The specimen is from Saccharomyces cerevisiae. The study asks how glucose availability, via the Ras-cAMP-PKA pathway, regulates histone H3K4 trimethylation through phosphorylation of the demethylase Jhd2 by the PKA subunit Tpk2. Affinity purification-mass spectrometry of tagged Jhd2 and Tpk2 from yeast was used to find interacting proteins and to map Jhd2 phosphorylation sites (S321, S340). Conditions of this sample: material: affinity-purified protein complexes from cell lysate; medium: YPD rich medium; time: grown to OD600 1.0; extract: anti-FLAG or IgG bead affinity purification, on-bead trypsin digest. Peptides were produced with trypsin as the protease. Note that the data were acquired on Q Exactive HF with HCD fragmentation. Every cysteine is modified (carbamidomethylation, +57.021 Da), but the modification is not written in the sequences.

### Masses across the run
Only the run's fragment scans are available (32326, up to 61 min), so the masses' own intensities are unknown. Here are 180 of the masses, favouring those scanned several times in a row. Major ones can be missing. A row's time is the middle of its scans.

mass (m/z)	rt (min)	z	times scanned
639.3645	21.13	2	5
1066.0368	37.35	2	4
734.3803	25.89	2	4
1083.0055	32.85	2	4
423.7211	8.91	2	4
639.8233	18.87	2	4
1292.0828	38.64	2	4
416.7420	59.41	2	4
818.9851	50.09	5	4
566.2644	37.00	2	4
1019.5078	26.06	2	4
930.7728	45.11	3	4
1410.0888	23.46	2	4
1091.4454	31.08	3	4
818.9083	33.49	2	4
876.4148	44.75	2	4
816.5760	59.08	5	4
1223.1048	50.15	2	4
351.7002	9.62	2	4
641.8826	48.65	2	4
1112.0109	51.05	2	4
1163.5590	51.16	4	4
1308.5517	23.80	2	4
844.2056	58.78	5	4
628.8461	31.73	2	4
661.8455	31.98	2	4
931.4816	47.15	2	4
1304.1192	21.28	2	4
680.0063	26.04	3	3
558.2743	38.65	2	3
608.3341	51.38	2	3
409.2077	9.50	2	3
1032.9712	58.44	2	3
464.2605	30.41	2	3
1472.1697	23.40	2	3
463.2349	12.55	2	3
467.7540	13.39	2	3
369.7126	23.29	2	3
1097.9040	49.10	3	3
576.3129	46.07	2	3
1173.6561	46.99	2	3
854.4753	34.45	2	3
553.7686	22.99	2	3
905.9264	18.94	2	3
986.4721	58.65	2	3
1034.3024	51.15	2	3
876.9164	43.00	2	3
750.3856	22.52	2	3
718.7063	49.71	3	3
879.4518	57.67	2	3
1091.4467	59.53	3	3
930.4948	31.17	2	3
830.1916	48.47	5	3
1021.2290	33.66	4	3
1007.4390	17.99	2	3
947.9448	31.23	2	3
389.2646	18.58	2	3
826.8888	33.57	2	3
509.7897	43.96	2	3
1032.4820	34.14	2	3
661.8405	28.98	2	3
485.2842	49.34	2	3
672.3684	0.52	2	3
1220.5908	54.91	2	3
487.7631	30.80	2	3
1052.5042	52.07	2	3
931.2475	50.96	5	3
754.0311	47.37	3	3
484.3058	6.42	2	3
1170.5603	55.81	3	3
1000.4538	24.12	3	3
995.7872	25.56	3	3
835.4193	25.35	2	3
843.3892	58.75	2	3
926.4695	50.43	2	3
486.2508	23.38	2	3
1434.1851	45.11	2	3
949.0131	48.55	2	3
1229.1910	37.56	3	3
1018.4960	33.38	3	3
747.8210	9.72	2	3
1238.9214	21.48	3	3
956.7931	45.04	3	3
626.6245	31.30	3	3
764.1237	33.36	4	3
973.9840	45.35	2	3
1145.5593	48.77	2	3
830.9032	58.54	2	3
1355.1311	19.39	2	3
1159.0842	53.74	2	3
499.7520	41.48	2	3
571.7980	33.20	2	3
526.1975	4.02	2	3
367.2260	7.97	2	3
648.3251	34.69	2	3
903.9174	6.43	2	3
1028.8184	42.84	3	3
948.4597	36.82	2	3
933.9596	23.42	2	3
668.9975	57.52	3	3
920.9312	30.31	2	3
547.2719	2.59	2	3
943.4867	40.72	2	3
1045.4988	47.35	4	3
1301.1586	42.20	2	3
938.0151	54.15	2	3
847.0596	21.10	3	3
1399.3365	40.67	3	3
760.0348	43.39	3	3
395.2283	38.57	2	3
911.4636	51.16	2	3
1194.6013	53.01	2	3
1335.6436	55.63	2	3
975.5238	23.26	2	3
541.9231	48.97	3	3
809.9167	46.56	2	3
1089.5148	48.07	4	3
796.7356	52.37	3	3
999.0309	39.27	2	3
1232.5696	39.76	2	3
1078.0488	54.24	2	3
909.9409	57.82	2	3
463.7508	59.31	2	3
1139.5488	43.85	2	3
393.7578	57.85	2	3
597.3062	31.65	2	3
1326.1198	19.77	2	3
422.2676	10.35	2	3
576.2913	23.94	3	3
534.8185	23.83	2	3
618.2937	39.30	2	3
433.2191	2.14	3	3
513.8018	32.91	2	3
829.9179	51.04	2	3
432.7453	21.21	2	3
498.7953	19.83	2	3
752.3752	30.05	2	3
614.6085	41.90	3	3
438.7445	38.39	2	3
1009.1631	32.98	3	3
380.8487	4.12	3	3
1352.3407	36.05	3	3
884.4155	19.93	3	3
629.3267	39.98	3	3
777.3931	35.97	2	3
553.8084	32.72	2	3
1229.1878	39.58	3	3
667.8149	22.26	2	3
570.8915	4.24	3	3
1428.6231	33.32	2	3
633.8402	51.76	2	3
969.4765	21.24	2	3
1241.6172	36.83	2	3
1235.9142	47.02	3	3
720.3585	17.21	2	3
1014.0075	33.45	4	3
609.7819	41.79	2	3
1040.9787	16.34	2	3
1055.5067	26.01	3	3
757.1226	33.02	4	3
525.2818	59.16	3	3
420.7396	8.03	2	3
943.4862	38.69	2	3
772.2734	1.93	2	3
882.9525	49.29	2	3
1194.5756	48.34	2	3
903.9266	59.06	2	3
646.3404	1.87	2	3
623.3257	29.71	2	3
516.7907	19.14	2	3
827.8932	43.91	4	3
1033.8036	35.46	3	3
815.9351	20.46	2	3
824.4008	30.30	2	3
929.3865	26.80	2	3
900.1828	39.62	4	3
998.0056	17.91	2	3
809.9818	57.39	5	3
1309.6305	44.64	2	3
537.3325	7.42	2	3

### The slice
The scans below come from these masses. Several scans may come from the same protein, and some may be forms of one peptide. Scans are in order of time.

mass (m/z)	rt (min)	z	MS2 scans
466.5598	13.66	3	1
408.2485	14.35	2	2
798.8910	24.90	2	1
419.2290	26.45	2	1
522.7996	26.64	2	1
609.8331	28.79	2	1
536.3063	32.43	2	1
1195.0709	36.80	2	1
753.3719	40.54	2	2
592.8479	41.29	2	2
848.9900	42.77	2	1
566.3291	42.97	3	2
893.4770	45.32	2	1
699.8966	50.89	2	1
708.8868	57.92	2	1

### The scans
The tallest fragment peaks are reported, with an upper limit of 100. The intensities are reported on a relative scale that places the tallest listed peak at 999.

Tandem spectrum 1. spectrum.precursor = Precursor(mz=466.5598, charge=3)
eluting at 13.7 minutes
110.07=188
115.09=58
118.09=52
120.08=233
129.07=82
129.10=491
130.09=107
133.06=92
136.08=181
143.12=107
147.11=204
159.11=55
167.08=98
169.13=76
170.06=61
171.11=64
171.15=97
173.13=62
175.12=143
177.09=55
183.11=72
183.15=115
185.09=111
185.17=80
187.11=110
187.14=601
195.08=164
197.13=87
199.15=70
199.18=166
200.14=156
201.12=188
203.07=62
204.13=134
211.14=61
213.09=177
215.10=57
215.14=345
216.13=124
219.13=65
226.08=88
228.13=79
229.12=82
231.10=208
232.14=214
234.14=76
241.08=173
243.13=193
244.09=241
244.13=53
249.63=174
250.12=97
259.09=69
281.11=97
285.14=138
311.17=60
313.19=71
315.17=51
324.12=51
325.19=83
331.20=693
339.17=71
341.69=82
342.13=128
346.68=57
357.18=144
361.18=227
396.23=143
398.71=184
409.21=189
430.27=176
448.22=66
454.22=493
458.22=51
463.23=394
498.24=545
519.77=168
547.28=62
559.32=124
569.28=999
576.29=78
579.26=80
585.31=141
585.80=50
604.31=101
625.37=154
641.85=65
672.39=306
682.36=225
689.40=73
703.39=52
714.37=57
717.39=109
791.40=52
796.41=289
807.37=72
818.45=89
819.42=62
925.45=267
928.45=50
What each peak is: 175.12 (y1 +R); 232.14 (y2 +G); 361.18 (y3 +E); 498.24 (y4 +H); 249.63 (y4++); 569.28 (y5 +A); 285.14 (y5++); 682.36 (y6 +I); 341.69 (y6++); 796.41 (y7 +N); 398.71 (y7++); 925.45 (y8 +E); 463.23 (y8++); 519.77 (y9++ +L); 259.09 (b2 +EE); 454.22 (y8-H2O++); 241.08 (b2-H2O); 342.13 (b3-H2O); 231.10 (a2); 339.17 (int. LEN-H2O); 357.18 (int. LEN); 458.22 (int. TLEN); 110.07 (imm. H)
Sequences that fit:
  EETLENIAHEGR - 0.99

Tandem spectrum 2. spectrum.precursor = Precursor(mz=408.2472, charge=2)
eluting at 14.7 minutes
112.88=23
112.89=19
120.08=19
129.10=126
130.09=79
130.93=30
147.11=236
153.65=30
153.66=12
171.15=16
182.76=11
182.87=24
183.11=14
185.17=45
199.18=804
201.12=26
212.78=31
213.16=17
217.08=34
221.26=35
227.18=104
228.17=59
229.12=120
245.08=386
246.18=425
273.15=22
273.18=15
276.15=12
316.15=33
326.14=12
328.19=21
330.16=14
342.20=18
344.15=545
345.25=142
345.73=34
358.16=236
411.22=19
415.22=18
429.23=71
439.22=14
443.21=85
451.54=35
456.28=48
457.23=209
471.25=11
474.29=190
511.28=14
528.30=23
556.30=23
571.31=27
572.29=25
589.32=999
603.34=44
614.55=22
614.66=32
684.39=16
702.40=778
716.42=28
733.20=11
What each peak is: 147.11 (y1 +K); 246.18 (y2 +V); 345.25 (y3 +V); 474.29 (y4 +E); 589.32 (y5 +D); 702.40 (y6 +L); 227.18 (b2 +LL); 342.20 (b3 +D); 471.25 (b4 +E); 129.10 (y1-H2O); 130.09 (y1-NH3); 228.17 (y2-H2O); 456.28 (y4-H2O); 571.31 (y5-H2O); 572.29 (y5-NH3); 684.39 (y6-H2O); 199.18 (a2); 201.12 (int. LD-CO); 217.08 (int. DE-CO); 229.12 (int. LD); 245.08 (int. DE); 326.14 (int. DEV-H2O); 328.19 (int. EVV); 344.15 (int. DEV); 358.16 (int. LDE); 443.21 (int. DEVV); 457.23 (int. LDEV)
Sequences that fit:
  LLDEVVK - 0.99

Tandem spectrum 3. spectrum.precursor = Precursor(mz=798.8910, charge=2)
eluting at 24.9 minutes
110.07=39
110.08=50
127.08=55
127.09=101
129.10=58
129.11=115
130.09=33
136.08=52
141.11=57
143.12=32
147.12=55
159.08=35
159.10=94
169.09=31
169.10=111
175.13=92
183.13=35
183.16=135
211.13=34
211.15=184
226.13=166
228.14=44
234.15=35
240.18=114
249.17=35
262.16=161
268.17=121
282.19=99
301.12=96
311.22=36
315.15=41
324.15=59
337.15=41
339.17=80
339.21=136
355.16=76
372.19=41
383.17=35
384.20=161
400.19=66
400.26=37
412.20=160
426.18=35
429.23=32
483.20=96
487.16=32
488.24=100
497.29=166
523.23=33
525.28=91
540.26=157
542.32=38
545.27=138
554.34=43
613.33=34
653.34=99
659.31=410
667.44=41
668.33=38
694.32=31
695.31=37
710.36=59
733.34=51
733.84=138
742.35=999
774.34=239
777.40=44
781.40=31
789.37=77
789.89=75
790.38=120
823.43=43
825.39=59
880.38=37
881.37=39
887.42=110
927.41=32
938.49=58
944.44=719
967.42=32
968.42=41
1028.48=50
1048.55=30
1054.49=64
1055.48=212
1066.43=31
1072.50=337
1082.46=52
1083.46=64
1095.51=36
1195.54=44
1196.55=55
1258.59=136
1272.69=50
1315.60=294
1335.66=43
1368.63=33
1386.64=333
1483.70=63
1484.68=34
What each peak is: 488.24 (y4); 545.27 (y5 +G); 659.31 (y6 +N); 774.34 (y7 +D); 887.42 (y8 +L); 944.44 (y9 +G); 1072.50 (y10 +Q); 1258.59 (y11 +W); 1315.60 (y12 +G); 1386.64 (y13 +A); 1483.70 (y14 +P); 742.35 (y14++); 525.28 (b5); 653.34 (b6 +Q); 710.36 (b7 +G); 927.41 (y9-NH3); 1054.49 (y10-H2O); 1055.48 (y10-NH3); 1368.63 (y13-H2O); 733.34 (y14-H2O++); 733.84 (y14-NH3++); 497.29 (a5); 789.89 (parent-H2O++); 790.38 (parent-NH3++); 315.15 (int. WQ); 412.20 (int. PAGW); 540.26 (int. PAGWQ)
Sequences that fit:
  IPAGWQGLDNGPESR - 0.99

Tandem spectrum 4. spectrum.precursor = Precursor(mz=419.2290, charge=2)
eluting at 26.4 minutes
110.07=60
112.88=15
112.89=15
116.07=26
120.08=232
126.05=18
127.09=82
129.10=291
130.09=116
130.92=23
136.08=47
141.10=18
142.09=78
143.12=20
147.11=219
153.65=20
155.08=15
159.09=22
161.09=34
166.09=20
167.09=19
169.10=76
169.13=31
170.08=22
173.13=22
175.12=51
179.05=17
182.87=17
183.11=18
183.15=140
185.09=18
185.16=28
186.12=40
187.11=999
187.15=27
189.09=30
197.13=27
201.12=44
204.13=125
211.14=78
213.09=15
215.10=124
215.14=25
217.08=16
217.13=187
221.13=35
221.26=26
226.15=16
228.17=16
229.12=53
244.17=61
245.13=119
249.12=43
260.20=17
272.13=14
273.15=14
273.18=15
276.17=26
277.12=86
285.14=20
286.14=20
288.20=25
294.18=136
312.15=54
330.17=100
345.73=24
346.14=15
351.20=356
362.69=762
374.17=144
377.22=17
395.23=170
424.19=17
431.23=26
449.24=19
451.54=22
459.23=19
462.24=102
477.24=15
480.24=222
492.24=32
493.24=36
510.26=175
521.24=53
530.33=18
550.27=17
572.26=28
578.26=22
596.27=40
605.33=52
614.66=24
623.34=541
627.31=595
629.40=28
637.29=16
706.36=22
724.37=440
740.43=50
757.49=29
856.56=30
What each peak is: 147.11 (y1 +K); 204.13 (y2 +G); 351.20 (y3 +F); 480.24 (y4 +E); 627.31 (y5 +F); 724.37 (y6 +P); 362.69 (y6++); 211.14 (b2 +LP); 129.10 (y1-H2O); 130.09 (y1-NH3); 186.12 (y2-H2O); 187.11 (y2-NH3); 462.24 (y4-H2O); 706.36 (y6-H2O); 183.15 (a2); 217.13 (int. PF-CO); 245.13 (int. PF); 249.12 (int. FE-CO); 277.12 (int. FE); 374.17 (int. PFE); 424.19 (int. FEF); 521.24 (int. PFEF); 578.26 (int. PFEFG); 120.08 (imm. F)
Sequences that fit:
  LPFEFGK - 0.99

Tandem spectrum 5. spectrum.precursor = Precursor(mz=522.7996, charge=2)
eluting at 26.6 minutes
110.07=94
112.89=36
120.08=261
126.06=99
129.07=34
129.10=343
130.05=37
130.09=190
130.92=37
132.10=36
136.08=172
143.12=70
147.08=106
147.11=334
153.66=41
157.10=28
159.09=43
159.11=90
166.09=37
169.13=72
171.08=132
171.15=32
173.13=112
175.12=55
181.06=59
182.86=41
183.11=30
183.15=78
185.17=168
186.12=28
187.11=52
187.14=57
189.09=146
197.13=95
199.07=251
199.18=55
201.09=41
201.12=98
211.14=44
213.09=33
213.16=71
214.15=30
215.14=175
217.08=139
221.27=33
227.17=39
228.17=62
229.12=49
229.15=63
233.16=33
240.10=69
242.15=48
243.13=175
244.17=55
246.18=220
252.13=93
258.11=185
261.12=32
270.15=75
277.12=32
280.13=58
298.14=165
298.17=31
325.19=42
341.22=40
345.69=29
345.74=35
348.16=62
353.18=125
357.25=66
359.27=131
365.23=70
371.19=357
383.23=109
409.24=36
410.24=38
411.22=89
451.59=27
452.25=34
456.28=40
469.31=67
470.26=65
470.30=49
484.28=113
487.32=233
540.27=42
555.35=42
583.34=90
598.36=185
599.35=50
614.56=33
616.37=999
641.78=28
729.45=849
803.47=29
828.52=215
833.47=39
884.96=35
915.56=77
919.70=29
What each peak is: 147.11 (y1 +K); 246.18 (y2 +V); 359.27 (y3 +I); 487.32 (y4 +Q); 244.17 (y4++); 616.37 (y5 +E); 729.45 (y6 +I); 365.23 (y6++); 828.52 (y7 +V); 915.56 (y8 +S); 217.08 (b2 +ES); 129.10 (y1-H2O); 130.09 (y1-NH3); 228.17 (y2-H2O); 229.15 (y2-NH3); 469.31 (y4-H2O); 470.30 (y4-NH3); 598.36 (y5-H2O); 199.07 (b2-H2O); 298.14 (b3-H2O); 411.22 (b4-H2O); 540.27 (b5-H2O); 189.09 (a2); 159.11 (int. SV-CO); 185.17 (int. VI-CO); 187.11 (int. SV); 213.16 (int. VI); 214.15 (int. QI-CO); 215.14 (int. IE-CO); 240.10 (int. EQ-H2O); 242.15 (int. QI); 243.13 (int. IE); 258.11 (int. EQ); 341.22 (int. QIV); 353.18 (int. IEQ-H2O); 371.19 (int. IEQ); 470.26 (int. VIEQ); 484.28 (int. IEQI)
Sequences that fit:
  ESVIEQIVK - 0.99

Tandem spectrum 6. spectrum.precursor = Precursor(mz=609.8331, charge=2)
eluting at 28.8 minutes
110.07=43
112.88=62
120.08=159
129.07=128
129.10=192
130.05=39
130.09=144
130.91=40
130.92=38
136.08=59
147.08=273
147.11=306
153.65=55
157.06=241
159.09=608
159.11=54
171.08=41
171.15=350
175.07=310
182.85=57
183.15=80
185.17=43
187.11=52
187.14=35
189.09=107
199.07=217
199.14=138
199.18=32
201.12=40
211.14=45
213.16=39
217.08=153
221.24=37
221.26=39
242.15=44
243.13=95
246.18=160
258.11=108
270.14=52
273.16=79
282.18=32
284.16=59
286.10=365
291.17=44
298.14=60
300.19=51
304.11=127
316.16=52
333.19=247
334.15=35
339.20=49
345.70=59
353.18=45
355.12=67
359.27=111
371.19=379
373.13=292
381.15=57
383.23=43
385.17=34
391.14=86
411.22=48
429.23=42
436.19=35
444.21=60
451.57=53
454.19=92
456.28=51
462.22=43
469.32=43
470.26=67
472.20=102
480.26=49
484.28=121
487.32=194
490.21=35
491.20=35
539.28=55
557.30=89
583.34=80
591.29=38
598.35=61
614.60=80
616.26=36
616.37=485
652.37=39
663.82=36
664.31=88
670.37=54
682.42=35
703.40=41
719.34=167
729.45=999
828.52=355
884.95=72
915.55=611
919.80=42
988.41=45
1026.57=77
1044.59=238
Relative to scan 5, this peptide measures about 174.07 Da heavier. The peaks in common include scan 5's y1, y2, y3, y4, y5, y6, y7 and y8. Shifted by that mass: scan 5's b2 to 391.14 (b4 here).
What each peak is: 147.11 (y1 +K); 246.18 (y2 +V); 359.27 (y3 +I); 487.32 (y4 +Q); 616.37 (y5 +E); 729.45 (y6 +I); 828.52 (y7 +V); 915.55 (y8 +S); 1044.59 (y9 +E); 175.07 (b2 +SS); 304.11 (b3 +E); 391.14 (b4 +S); 490.21 (b5 +V); 129.10 (y1-H2O); 130.09 (y1-NH3); 469.32 (y4-H2O); 598.35 (y5-H2O); 157.06 (b2-H2O); 286.10 (b3-H2O); 373.13 (b4-H2O); 472.20 (b5-H2O); 147.08 (a2); 462.22 (a5); 159.11 (int. SV-CO); 185.17 (int. VI-CO); 187.11 (int. SV); 189.09 (int. SE-CO); 199.07 (int. SE-H2O); 213.16 (int. VI); 217.08 (int. SE); 242.15 (int. QI); 243.13 (int. IE); 258.11 (int. EQ); 282.18 (int. SVI-H2O); 300.19 (int. SVI); 353.18 (int. IEQ-H2O); 371.19 (int. IEQ); 429.23 (int. ESVI); 470.26 (int. VIEQ); 484.28 (int. IEQI)
Sequences that fit:
  SSESVIEQIVK - 0.99

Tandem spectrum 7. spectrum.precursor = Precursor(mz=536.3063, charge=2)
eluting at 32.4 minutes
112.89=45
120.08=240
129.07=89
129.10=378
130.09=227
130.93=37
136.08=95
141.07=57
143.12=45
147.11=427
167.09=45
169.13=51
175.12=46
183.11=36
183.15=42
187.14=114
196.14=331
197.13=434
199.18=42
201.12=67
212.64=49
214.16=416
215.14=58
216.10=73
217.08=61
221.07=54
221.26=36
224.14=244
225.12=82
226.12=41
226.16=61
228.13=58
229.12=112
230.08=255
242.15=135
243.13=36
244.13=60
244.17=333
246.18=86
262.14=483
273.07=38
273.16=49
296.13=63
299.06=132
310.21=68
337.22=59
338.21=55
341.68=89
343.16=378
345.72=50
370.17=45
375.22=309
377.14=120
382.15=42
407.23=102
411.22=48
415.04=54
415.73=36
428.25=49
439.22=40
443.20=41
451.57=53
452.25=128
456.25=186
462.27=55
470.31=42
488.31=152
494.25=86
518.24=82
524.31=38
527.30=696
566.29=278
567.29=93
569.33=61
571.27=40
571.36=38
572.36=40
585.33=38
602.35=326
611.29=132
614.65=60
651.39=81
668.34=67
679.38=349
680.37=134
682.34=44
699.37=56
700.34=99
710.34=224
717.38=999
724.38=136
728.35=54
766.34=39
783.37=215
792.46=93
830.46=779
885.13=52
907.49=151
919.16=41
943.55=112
What each peak is: 147.11 (y1 +K); 262.14 (y2 +D); 375.22 (y3 +L); 488.31 (y4 +L); 602.35 (y5 +N); 717.38 (y6 +D); 830.46 (y7 +I); 415.73 (y7++); 943.55 (y8 +L); 242.15 (b2 +QL); 129.10 (y1-H2O); 130.09 (y1-NH3); 244.13 (y2-H2O); 585.33 (y5-NH3); 699.37 (y6-H2O); 700.34 (y6-NH3); 224.14 (b2-H2O); 225.12 (b2-NH3); 337.22 (b3-H2O); 338.21 (b3-NH3); 452.25 (b4-H2O); 566.29 (b5-H2O); 679.38 (b6-H2O); 792.46 (b7-H2O); 907.49 (b8-H2O); 214.16 (a2); 527.30 (parent-H2O++); 201.12 (int. ID-CO); 228.13 (int. NL); 229.12 (int. ID); 230.08 (int. DN); 343.16 (int. IDN); 456.25 (int. LIDN)
Sequences that fit:
  QLIDNLLDK - 0.99

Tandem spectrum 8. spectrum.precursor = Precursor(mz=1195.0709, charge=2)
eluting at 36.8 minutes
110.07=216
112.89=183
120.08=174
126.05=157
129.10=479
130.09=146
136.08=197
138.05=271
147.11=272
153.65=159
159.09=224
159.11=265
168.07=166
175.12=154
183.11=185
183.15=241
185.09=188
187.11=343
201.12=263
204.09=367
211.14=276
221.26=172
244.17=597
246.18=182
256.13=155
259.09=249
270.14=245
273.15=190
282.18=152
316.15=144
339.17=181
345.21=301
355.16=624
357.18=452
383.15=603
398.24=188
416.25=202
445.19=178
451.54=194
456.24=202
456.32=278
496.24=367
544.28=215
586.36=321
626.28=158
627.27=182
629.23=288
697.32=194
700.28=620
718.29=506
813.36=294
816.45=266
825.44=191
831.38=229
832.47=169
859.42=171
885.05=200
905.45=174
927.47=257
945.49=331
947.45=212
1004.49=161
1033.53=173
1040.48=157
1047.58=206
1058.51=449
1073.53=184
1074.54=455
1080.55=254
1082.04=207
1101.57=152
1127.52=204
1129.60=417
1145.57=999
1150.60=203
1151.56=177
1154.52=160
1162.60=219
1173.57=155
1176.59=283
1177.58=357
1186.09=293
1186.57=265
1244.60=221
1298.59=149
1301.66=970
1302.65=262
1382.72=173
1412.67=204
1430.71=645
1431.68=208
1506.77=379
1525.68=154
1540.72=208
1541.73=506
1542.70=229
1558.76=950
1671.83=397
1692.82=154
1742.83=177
What each peak is: 147.11 (y1 +K); 244.17 (y2 +P); 345.21 (y3 +T); 416.25 (y4 +A); 586.36 (y6 +GI); 816.45 (y8 +TE); 945.49 (y9 +E); 1074.54 (y10 +E); 1145.57 (y11 +A); 1301.66 (y13 +GV); 1430.71 (y14 +E); 1558.76 (y15 +Q); 1671.83 (y16 +I); 1151.56 (y22++); 187.11 (b2 +SV); 316.15 (b3 +E); 445.19 (b4 +E); 718.29 (b7 +SDA); 831.38 (b8 +I); 129.10 (y1-H2O); 130.09 (y1-NH3); 398.24 (y4-H2O); 927.47 (y9-H2O); 1541.73 (y15-NH3); 629.23 (b6-H2O); 700.28 (b7-H2O); 813.36 (b8-H2O); 1298.59 (b13-NH3); 159.11 (a2); 1186.57 (parent-NH3++); 259.09 (int. EE); 270.14 (int. ATP); 357.18 (int. EGVA)
Sequences that fit:
  SVEESDAIQEGVAEETEGIATPK - 0.99

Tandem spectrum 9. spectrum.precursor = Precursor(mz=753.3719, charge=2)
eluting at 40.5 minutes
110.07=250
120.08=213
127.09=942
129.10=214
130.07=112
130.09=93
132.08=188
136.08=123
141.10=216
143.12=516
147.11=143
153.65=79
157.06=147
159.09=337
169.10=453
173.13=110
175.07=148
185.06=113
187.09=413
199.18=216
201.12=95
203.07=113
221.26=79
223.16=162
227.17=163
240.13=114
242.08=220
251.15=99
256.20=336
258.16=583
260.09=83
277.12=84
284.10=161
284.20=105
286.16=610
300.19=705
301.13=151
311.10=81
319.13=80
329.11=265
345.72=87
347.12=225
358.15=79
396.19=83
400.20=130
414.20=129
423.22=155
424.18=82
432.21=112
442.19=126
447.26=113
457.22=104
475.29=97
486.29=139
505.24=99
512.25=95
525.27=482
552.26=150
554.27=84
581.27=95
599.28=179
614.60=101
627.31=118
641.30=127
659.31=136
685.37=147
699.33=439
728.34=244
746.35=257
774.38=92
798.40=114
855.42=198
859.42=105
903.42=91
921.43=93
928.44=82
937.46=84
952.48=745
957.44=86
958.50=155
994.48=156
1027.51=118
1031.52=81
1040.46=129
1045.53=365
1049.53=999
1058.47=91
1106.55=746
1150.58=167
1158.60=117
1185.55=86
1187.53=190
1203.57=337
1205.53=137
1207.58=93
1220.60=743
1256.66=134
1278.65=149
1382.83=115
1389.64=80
What each peak is: 147.11 (y1 +K); 423.22 (y3 +FE); 552.26 (y4 +E); 699.33 (y5 +F); 798.40 (y6 +V); 855.42 (y7 +G); 952.48 (y8 +P); 1049.53 (y9 +P); 525.27 (y9++); 1106.55 (y10 +G); 1220.60 (y11 +N); 286.16 (b2 +VW); 400.20 (b3 +N); 457.22 (b4 +G); 554.27 (b5 +P); 129.10 (y1-H2O); 130.09 (y1-NH3); 1031.52 (y9-H2O); 1203.57 (y11-NH3); 1389.64 (y12-NH3); 937.46 (b9-NH3); 258.16 (a2); 358.15 (int. WNG); 627.31 (int. PPGVFE); 120.08 (imm. F); 159.09 (imm. W)
Sequences that fit:
  VWNGPPGVFEFEK - 0.99

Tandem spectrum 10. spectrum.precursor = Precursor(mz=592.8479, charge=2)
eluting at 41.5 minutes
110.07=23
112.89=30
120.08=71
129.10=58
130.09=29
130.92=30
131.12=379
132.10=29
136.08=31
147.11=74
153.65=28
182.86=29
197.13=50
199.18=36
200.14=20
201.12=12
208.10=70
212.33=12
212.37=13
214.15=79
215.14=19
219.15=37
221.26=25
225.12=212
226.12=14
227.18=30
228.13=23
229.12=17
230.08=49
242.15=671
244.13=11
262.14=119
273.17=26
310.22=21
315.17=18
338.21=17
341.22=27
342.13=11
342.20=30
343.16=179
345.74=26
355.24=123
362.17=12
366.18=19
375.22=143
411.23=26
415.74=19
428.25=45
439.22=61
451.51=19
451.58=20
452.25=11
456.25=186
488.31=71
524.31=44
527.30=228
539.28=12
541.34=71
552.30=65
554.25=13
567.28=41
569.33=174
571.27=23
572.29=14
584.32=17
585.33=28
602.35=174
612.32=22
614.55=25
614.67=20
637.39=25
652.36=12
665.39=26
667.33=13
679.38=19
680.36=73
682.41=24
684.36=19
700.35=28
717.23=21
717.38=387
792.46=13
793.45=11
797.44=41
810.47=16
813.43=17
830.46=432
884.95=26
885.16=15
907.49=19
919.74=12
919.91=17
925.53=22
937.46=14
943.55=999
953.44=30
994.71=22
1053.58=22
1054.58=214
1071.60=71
Relative to scan 7, the neutral mass is about 113.08 Da heavier. Shared peaks include that scan's y2, y3, y4, y5, y6, y7, y7++ and y8. Moved by the same mass: that scan's b2 to 355.24 (b3 here).
What each peak is: 147.11 (y1 +K); 262.14 (y2 +D); 375.22 (y3 +L); 488.31 (y4 +L); 602.35 (y5 +N); 717.38 (y6 +D); 830.46 (y7 +I); 415.74 (y7++); 943.55 (y8 +L); 1071.60 (y9 +Q); 242.15 (b2 +IQ); 355.24 (b3 +L); 810.47 (b7); 129.10 (y1-H2O); 130.09 (y1-NH3); 244.13 (y2-H2O); 585.33 (y5-NH3); 700.35 (y6-NH3); 813.43 (y7-NH3); 1054.58 (y9-NH3); 527.30 (y9-H2O++); 225.12 (b2-NH3); 338.21 (b3-NH3); 679.38 (b6-H2O); 680.36 (b6-NH3); 792.46 (b7-H2O); 793.45 (b7-NH3); 214.15 (a2); 199.18 (int. LI-CO); 200.14 (int. NL-CO); 201.12 (int. ID-CO); 227.18 (int. LI); 228.13 (int. NL); 229.12 (int. ID); 230.08 (int. DN); 341.22 (int. NLL); 342.20 (int. LID); 343.16 (int. IDN); 456.25 (int. LIDN)
Sequences that fit:
  IQLIDNLLDK - 0.99

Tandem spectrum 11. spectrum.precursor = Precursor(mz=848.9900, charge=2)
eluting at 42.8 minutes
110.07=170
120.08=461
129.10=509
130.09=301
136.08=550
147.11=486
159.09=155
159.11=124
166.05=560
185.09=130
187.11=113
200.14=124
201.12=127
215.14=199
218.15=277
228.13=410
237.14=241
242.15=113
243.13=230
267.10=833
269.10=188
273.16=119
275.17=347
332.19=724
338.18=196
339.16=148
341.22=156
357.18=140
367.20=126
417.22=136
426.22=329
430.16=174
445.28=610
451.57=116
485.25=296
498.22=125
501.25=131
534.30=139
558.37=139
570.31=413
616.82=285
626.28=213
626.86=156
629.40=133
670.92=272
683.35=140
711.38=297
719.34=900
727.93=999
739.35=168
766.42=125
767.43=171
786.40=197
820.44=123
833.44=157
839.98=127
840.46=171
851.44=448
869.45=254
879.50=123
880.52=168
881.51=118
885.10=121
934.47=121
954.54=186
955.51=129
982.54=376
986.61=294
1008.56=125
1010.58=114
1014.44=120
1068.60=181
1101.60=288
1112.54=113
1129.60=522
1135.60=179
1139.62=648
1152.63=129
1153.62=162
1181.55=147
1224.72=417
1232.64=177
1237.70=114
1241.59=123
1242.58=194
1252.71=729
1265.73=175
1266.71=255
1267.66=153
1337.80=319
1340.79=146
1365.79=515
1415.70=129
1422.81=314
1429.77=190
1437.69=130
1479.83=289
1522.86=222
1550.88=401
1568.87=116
What each peak is: 147.11 (y1 +K); 218.15 (y2 +A); 275.17 (y3 +G); 332.19 (y4 +G); 445.28 (y5 +L); 558.37 (y6 +I); 629.40 (y7 +A); 986.61 (y10 +PFL); 727.93 (y14++); 243.13 (b2 +LE); 357.18 (b3 +N); 711.38 (b6 +PTR); 1068.60 (b9 +PFL); 1139.62 (b10 +A); 570.31 (b10++); 1252.71 (b11 +I); 626.86 (b11++); 1365.79 (b12 +L); 1422.81 (b13 +G); 1479.83 (b14 +G); 1550.88 (b15 +A); 129.10 (y1-H2O); 130.09 (y1-NH3); 200.14 (y2-H2O); 201.12 (y2-NH3); 339.16 (b3-H2O); 767.43 (b15-NH3++); 215.14 (a2); 1224.72 (a11); 1337.80 (a12); 839.98 (parent-H2O++); 228.13 (int. LGG); 341.22 (int. ILGG); 120.08 (imm. F)
Sequences that fit:
  LENPTRPFLAILGGAK - 0.99

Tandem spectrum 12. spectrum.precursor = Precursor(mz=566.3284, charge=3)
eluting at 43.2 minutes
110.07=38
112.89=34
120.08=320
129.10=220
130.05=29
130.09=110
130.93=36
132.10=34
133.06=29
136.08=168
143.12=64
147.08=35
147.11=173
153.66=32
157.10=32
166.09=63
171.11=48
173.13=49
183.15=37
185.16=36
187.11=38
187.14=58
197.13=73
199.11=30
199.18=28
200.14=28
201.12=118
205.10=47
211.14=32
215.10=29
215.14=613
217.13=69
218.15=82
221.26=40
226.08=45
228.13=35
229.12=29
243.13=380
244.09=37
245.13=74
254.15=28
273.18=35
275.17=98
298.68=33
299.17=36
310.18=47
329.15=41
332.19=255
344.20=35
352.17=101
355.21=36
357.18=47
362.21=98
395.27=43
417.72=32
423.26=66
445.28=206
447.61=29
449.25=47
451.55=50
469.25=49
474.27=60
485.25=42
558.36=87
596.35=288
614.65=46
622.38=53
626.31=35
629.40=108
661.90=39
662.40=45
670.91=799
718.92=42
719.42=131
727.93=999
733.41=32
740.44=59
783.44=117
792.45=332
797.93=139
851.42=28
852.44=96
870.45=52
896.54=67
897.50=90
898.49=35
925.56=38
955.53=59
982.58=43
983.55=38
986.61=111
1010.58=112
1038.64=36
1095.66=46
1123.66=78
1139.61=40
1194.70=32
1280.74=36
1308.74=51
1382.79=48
Same neutral mass as scan 11, at another charge and at about the same time. Recurring here: that scan's y2, y3, y4, y5, y6, y7, y10 and y14++.
What each peak is: 147.11 (y1 +K); 218.15 (y2 +A); 275.17 (y3 +G); 332.19 (y4 +G); 445.28 (y5 +L); 558.36 (y6 +I); 629.40 (y7 +A); 986.61 (y10 +PFL); 622.38 (y12++ +TR); 670.91 (y13++ +P); 447.61 (y13+++); 727.93 (y14++ +N); 792.45 (y15++ +E); 243.13 (b2 +LE); 357.18 (b3 +N); 129.10 (y1-H2O); 130.09 (y1-NH3); 200.14 (y2-H2O); 201.12 (y2-NH3); 661.90 (y13-H2O++); 662.40 (y13-NH3++); 718.92 (y14-H2O++); 783.44 (y15-H2O++); 469.25 (b8-H2O++); 215.14 (a2); 143.12 (int. LG-CO); 171.11 (int. LG); 199.11 (int. PT); 217.13 (int. PF-CO); 226.08 (int. EN-H2O); 228.13 (int. LGG); 244.09 (int. EN); 245.13 (int. PF); 299.17 (int. LGGA); 355.21 (int. PTR); 120.08 (imm. F)
Sequences that fit:
  LENPTRPFLAILGGAK - 0.99

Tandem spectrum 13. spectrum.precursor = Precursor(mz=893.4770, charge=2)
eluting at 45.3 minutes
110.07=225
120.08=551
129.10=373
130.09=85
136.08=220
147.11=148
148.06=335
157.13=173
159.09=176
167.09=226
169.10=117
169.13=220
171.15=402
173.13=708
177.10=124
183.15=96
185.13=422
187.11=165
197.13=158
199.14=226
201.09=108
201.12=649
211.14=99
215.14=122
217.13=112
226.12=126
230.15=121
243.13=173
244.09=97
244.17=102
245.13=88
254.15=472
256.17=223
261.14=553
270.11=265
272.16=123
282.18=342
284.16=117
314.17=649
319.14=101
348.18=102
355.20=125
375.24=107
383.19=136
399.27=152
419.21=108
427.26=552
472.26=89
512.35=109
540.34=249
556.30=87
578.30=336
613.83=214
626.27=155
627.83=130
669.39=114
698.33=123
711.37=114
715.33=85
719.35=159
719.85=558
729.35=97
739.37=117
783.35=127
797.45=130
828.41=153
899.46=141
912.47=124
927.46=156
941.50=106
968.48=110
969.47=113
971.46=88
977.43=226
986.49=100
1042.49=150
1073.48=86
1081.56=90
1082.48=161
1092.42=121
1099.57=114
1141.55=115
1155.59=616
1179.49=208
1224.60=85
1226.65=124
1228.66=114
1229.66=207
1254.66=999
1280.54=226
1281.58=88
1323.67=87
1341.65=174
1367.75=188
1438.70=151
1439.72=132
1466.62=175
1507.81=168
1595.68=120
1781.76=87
What each peak is: 148.06 (y1 +E); 261.14 (y2 +I); 348.18 (y3 +S); 419.21 (y4 +A); 185.13 (b2 +LA); 314.17 (b3 +E); 427.26 (b4 +L); 540.34 (b5 +I); 669.39 (b6 +E); 797.45 (b7 +Q); 912.47 (b8 +D); 1155.59 (b10 +KD); 578.30 (b10++); 1254.66 (b11 +V); 627.83 (b11++); 1367.75 (b12 +I); 243.13 (y2-H2O); 1099.57 (y10-H2O); 1507.81 (b14-H2O); 157.13 (a2); 512.35 (a5); 254.15 (int. IAS-H2O); 272.16 (int. IAS)
Sequences that fit:
  LAELIEQDKDVIASIE - 0.99

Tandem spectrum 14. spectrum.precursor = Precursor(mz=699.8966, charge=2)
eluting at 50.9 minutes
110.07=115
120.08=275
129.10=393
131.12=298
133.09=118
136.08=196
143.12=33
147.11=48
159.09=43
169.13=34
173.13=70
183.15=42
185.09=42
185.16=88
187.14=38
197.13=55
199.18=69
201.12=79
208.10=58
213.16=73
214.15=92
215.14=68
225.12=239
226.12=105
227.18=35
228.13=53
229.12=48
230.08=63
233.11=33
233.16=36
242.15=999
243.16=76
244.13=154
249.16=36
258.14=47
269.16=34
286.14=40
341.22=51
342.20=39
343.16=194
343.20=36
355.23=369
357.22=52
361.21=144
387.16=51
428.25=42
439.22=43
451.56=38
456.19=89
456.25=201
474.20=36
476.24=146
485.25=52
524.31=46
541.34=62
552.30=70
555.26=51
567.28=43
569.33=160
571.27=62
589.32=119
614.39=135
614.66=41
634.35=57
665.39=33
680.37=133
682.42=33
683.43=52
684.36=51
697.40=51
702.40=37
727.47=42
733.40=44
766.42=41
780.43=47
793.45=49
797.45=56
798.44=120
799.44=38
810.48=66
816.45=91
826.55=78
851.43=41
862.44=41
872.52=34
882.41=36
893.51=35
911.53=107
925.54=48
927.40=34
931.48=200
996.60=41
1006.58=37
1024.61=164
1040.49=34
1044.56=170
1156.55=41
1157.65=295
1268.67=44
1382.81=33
Against scan 10, this peptide measures about 214.10 Da heavier. The peaks in common include scan 10's b2, b3 and b7. Shifted by that mass: scan 10's y1 to 361.21 (y3 here), y2 to 476.24 (y4 here), y3 to 589.32 (y5 here), y4 to 702.40 (y6 here), y5 to 816.45 (y7 here).
What each peak is: 233.11 (y2 +VD); 361.21 (y3 +K); 476.24 (y4 +D); 589.32 (y5 +L); 702.40 (y6 +L); 816.45 (y7 +N); 931.48 (y8 +D); 1044.56 (y9 +I); 1157.65 (y10 +L); 242.15 (b2 +IQ); 355.23 (b3 +L); 697.40 (b6 +IDN); 810.48 (b7 +L); 343.20 (y3-H2O); 798.44 (y7-H2O); 799.44 (y7-NH3); 1268.67 (y11-NH3); 634.35 (y11-H2O++); 225.12 (b2-NH3); 680.37 (b6-NH3); 793.45 (b7-NH3); 214.15 (a2); 341.22 (int. NLL); 342.20 (int. LID); 343.16 (int. IDN); 357.22 (int. LDK); 456.25 (int. LIDN)
Sequences that fit:
  IQLIDNLLDKVD - 0.99

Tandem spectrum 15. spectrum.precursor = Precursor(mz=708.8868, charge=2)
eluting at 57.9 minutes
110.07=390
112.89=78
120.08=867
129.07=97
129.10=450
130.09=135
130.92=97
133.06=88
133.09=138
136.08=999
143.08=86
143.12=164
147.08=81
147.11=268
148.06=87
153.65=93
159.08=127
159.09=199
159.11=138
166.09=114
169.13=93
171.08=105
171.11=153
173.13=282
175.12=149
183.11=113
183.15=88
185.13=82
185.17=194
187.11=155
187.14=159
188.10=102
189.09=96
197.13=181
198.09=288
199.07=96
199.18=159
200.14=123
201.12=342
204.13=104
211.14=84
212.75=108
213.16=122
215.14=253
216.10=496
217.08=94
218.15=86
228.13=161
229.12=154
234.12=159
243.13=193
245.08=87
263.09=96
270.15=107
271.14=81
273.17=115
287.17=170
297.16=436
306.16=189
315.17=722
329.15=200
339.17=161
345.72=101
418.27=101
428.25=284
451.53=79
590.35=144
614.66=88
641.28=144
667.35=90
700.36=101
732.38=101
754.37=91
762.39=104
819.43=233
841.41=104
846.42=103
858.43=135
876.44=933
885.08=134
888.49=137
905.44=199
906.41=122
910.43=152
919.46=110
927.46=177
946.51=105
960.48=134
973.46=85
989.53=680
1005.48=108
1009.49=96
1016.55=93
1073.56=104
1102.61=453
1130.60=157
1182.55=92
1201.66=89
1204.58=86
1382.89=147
What each peak is: 147.11 (y1 +K); 218.15 (y2 +A); 418.27 (y4 +TV); 590.35 (y6 +TA); 819.43 (y9 +GGD); 876.44 (y10 +G); 989.53 (y11 +I); 1102.61 (y12 +I); 216.10 (b2 +NT); 315.17 (b3 +V); 428.25 (b4 +I); 129.10 (y1-H2O); 130.09 (y1-NH3); 200.14 (y2-H2O); 201.12 (y2-NH3); 858.43 (y10-H2O); 198.09 (b2-H2O); 199.07 (b2-NH3); 297.16 (b3-H2O); 188.10 (a2); 287.17 (a3); 228.13 (int. IGG)
Sequences that fit:
  NTVIIGGGDTATVAK - 0.99

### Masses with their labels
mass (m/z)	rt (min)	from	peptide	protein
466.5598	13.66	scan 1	EETLENIAHEGR	ABP140
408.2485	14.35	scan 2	LLDEVVK	PGK1
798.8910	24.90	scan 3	IPAGWQGLDNGPESR	PGK1
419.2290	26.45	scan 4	LPFEFGK	ABP140
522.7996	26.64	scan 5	ESVIEQIVK	RPS13
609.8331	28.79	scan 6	SSESVIEQIVK	RPS13
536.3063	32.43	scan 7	QLIDNLLDK	PGK1
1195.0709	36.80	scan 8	SVEESDAIQEGVAEETEGIATPK	ABP140
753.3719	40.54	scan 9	VWNGPPGVFEFEK	PGK1
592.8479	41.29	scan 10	IQLIDNLLDK	PGK1
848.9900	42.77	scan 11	LENPTRPFLAILGGAK	PGK1
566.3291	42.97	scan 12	LENPTRPFLAILGGAK	PGK1
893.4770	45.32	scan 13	LAELIEQDKDVIASIE	ALD4
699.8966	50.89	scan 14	IQLIDNLLDKVD	PGK1
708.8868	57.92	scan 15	NTVIIGGGDTATVAK	PGK1

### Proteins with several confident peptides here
- Scans 1, 4 and 8: 3 peptides of tRNA(Thr) (cytosine(32)-N(3))-methyltransferase (ABP140, Q08641). These scans cover residues 130-152, 297-308 and 337-343 of its 628 residues.
- Scans 2, 3, 7, 9, 10, 11, 12, 14 and 15: 8 peptides of Phosphoglycerate kinase (PGK1, P00560). These scans cover residues 199-214, 219-230, 305-319, 333-345, 353-359 and 365-379 of its 416 residues.
- Scans 5 and 6: 2 peptides of Small ribosomal subunit protein uS15 (RPS13, P05756). These scans cover residues 29-39 of its 151 residues.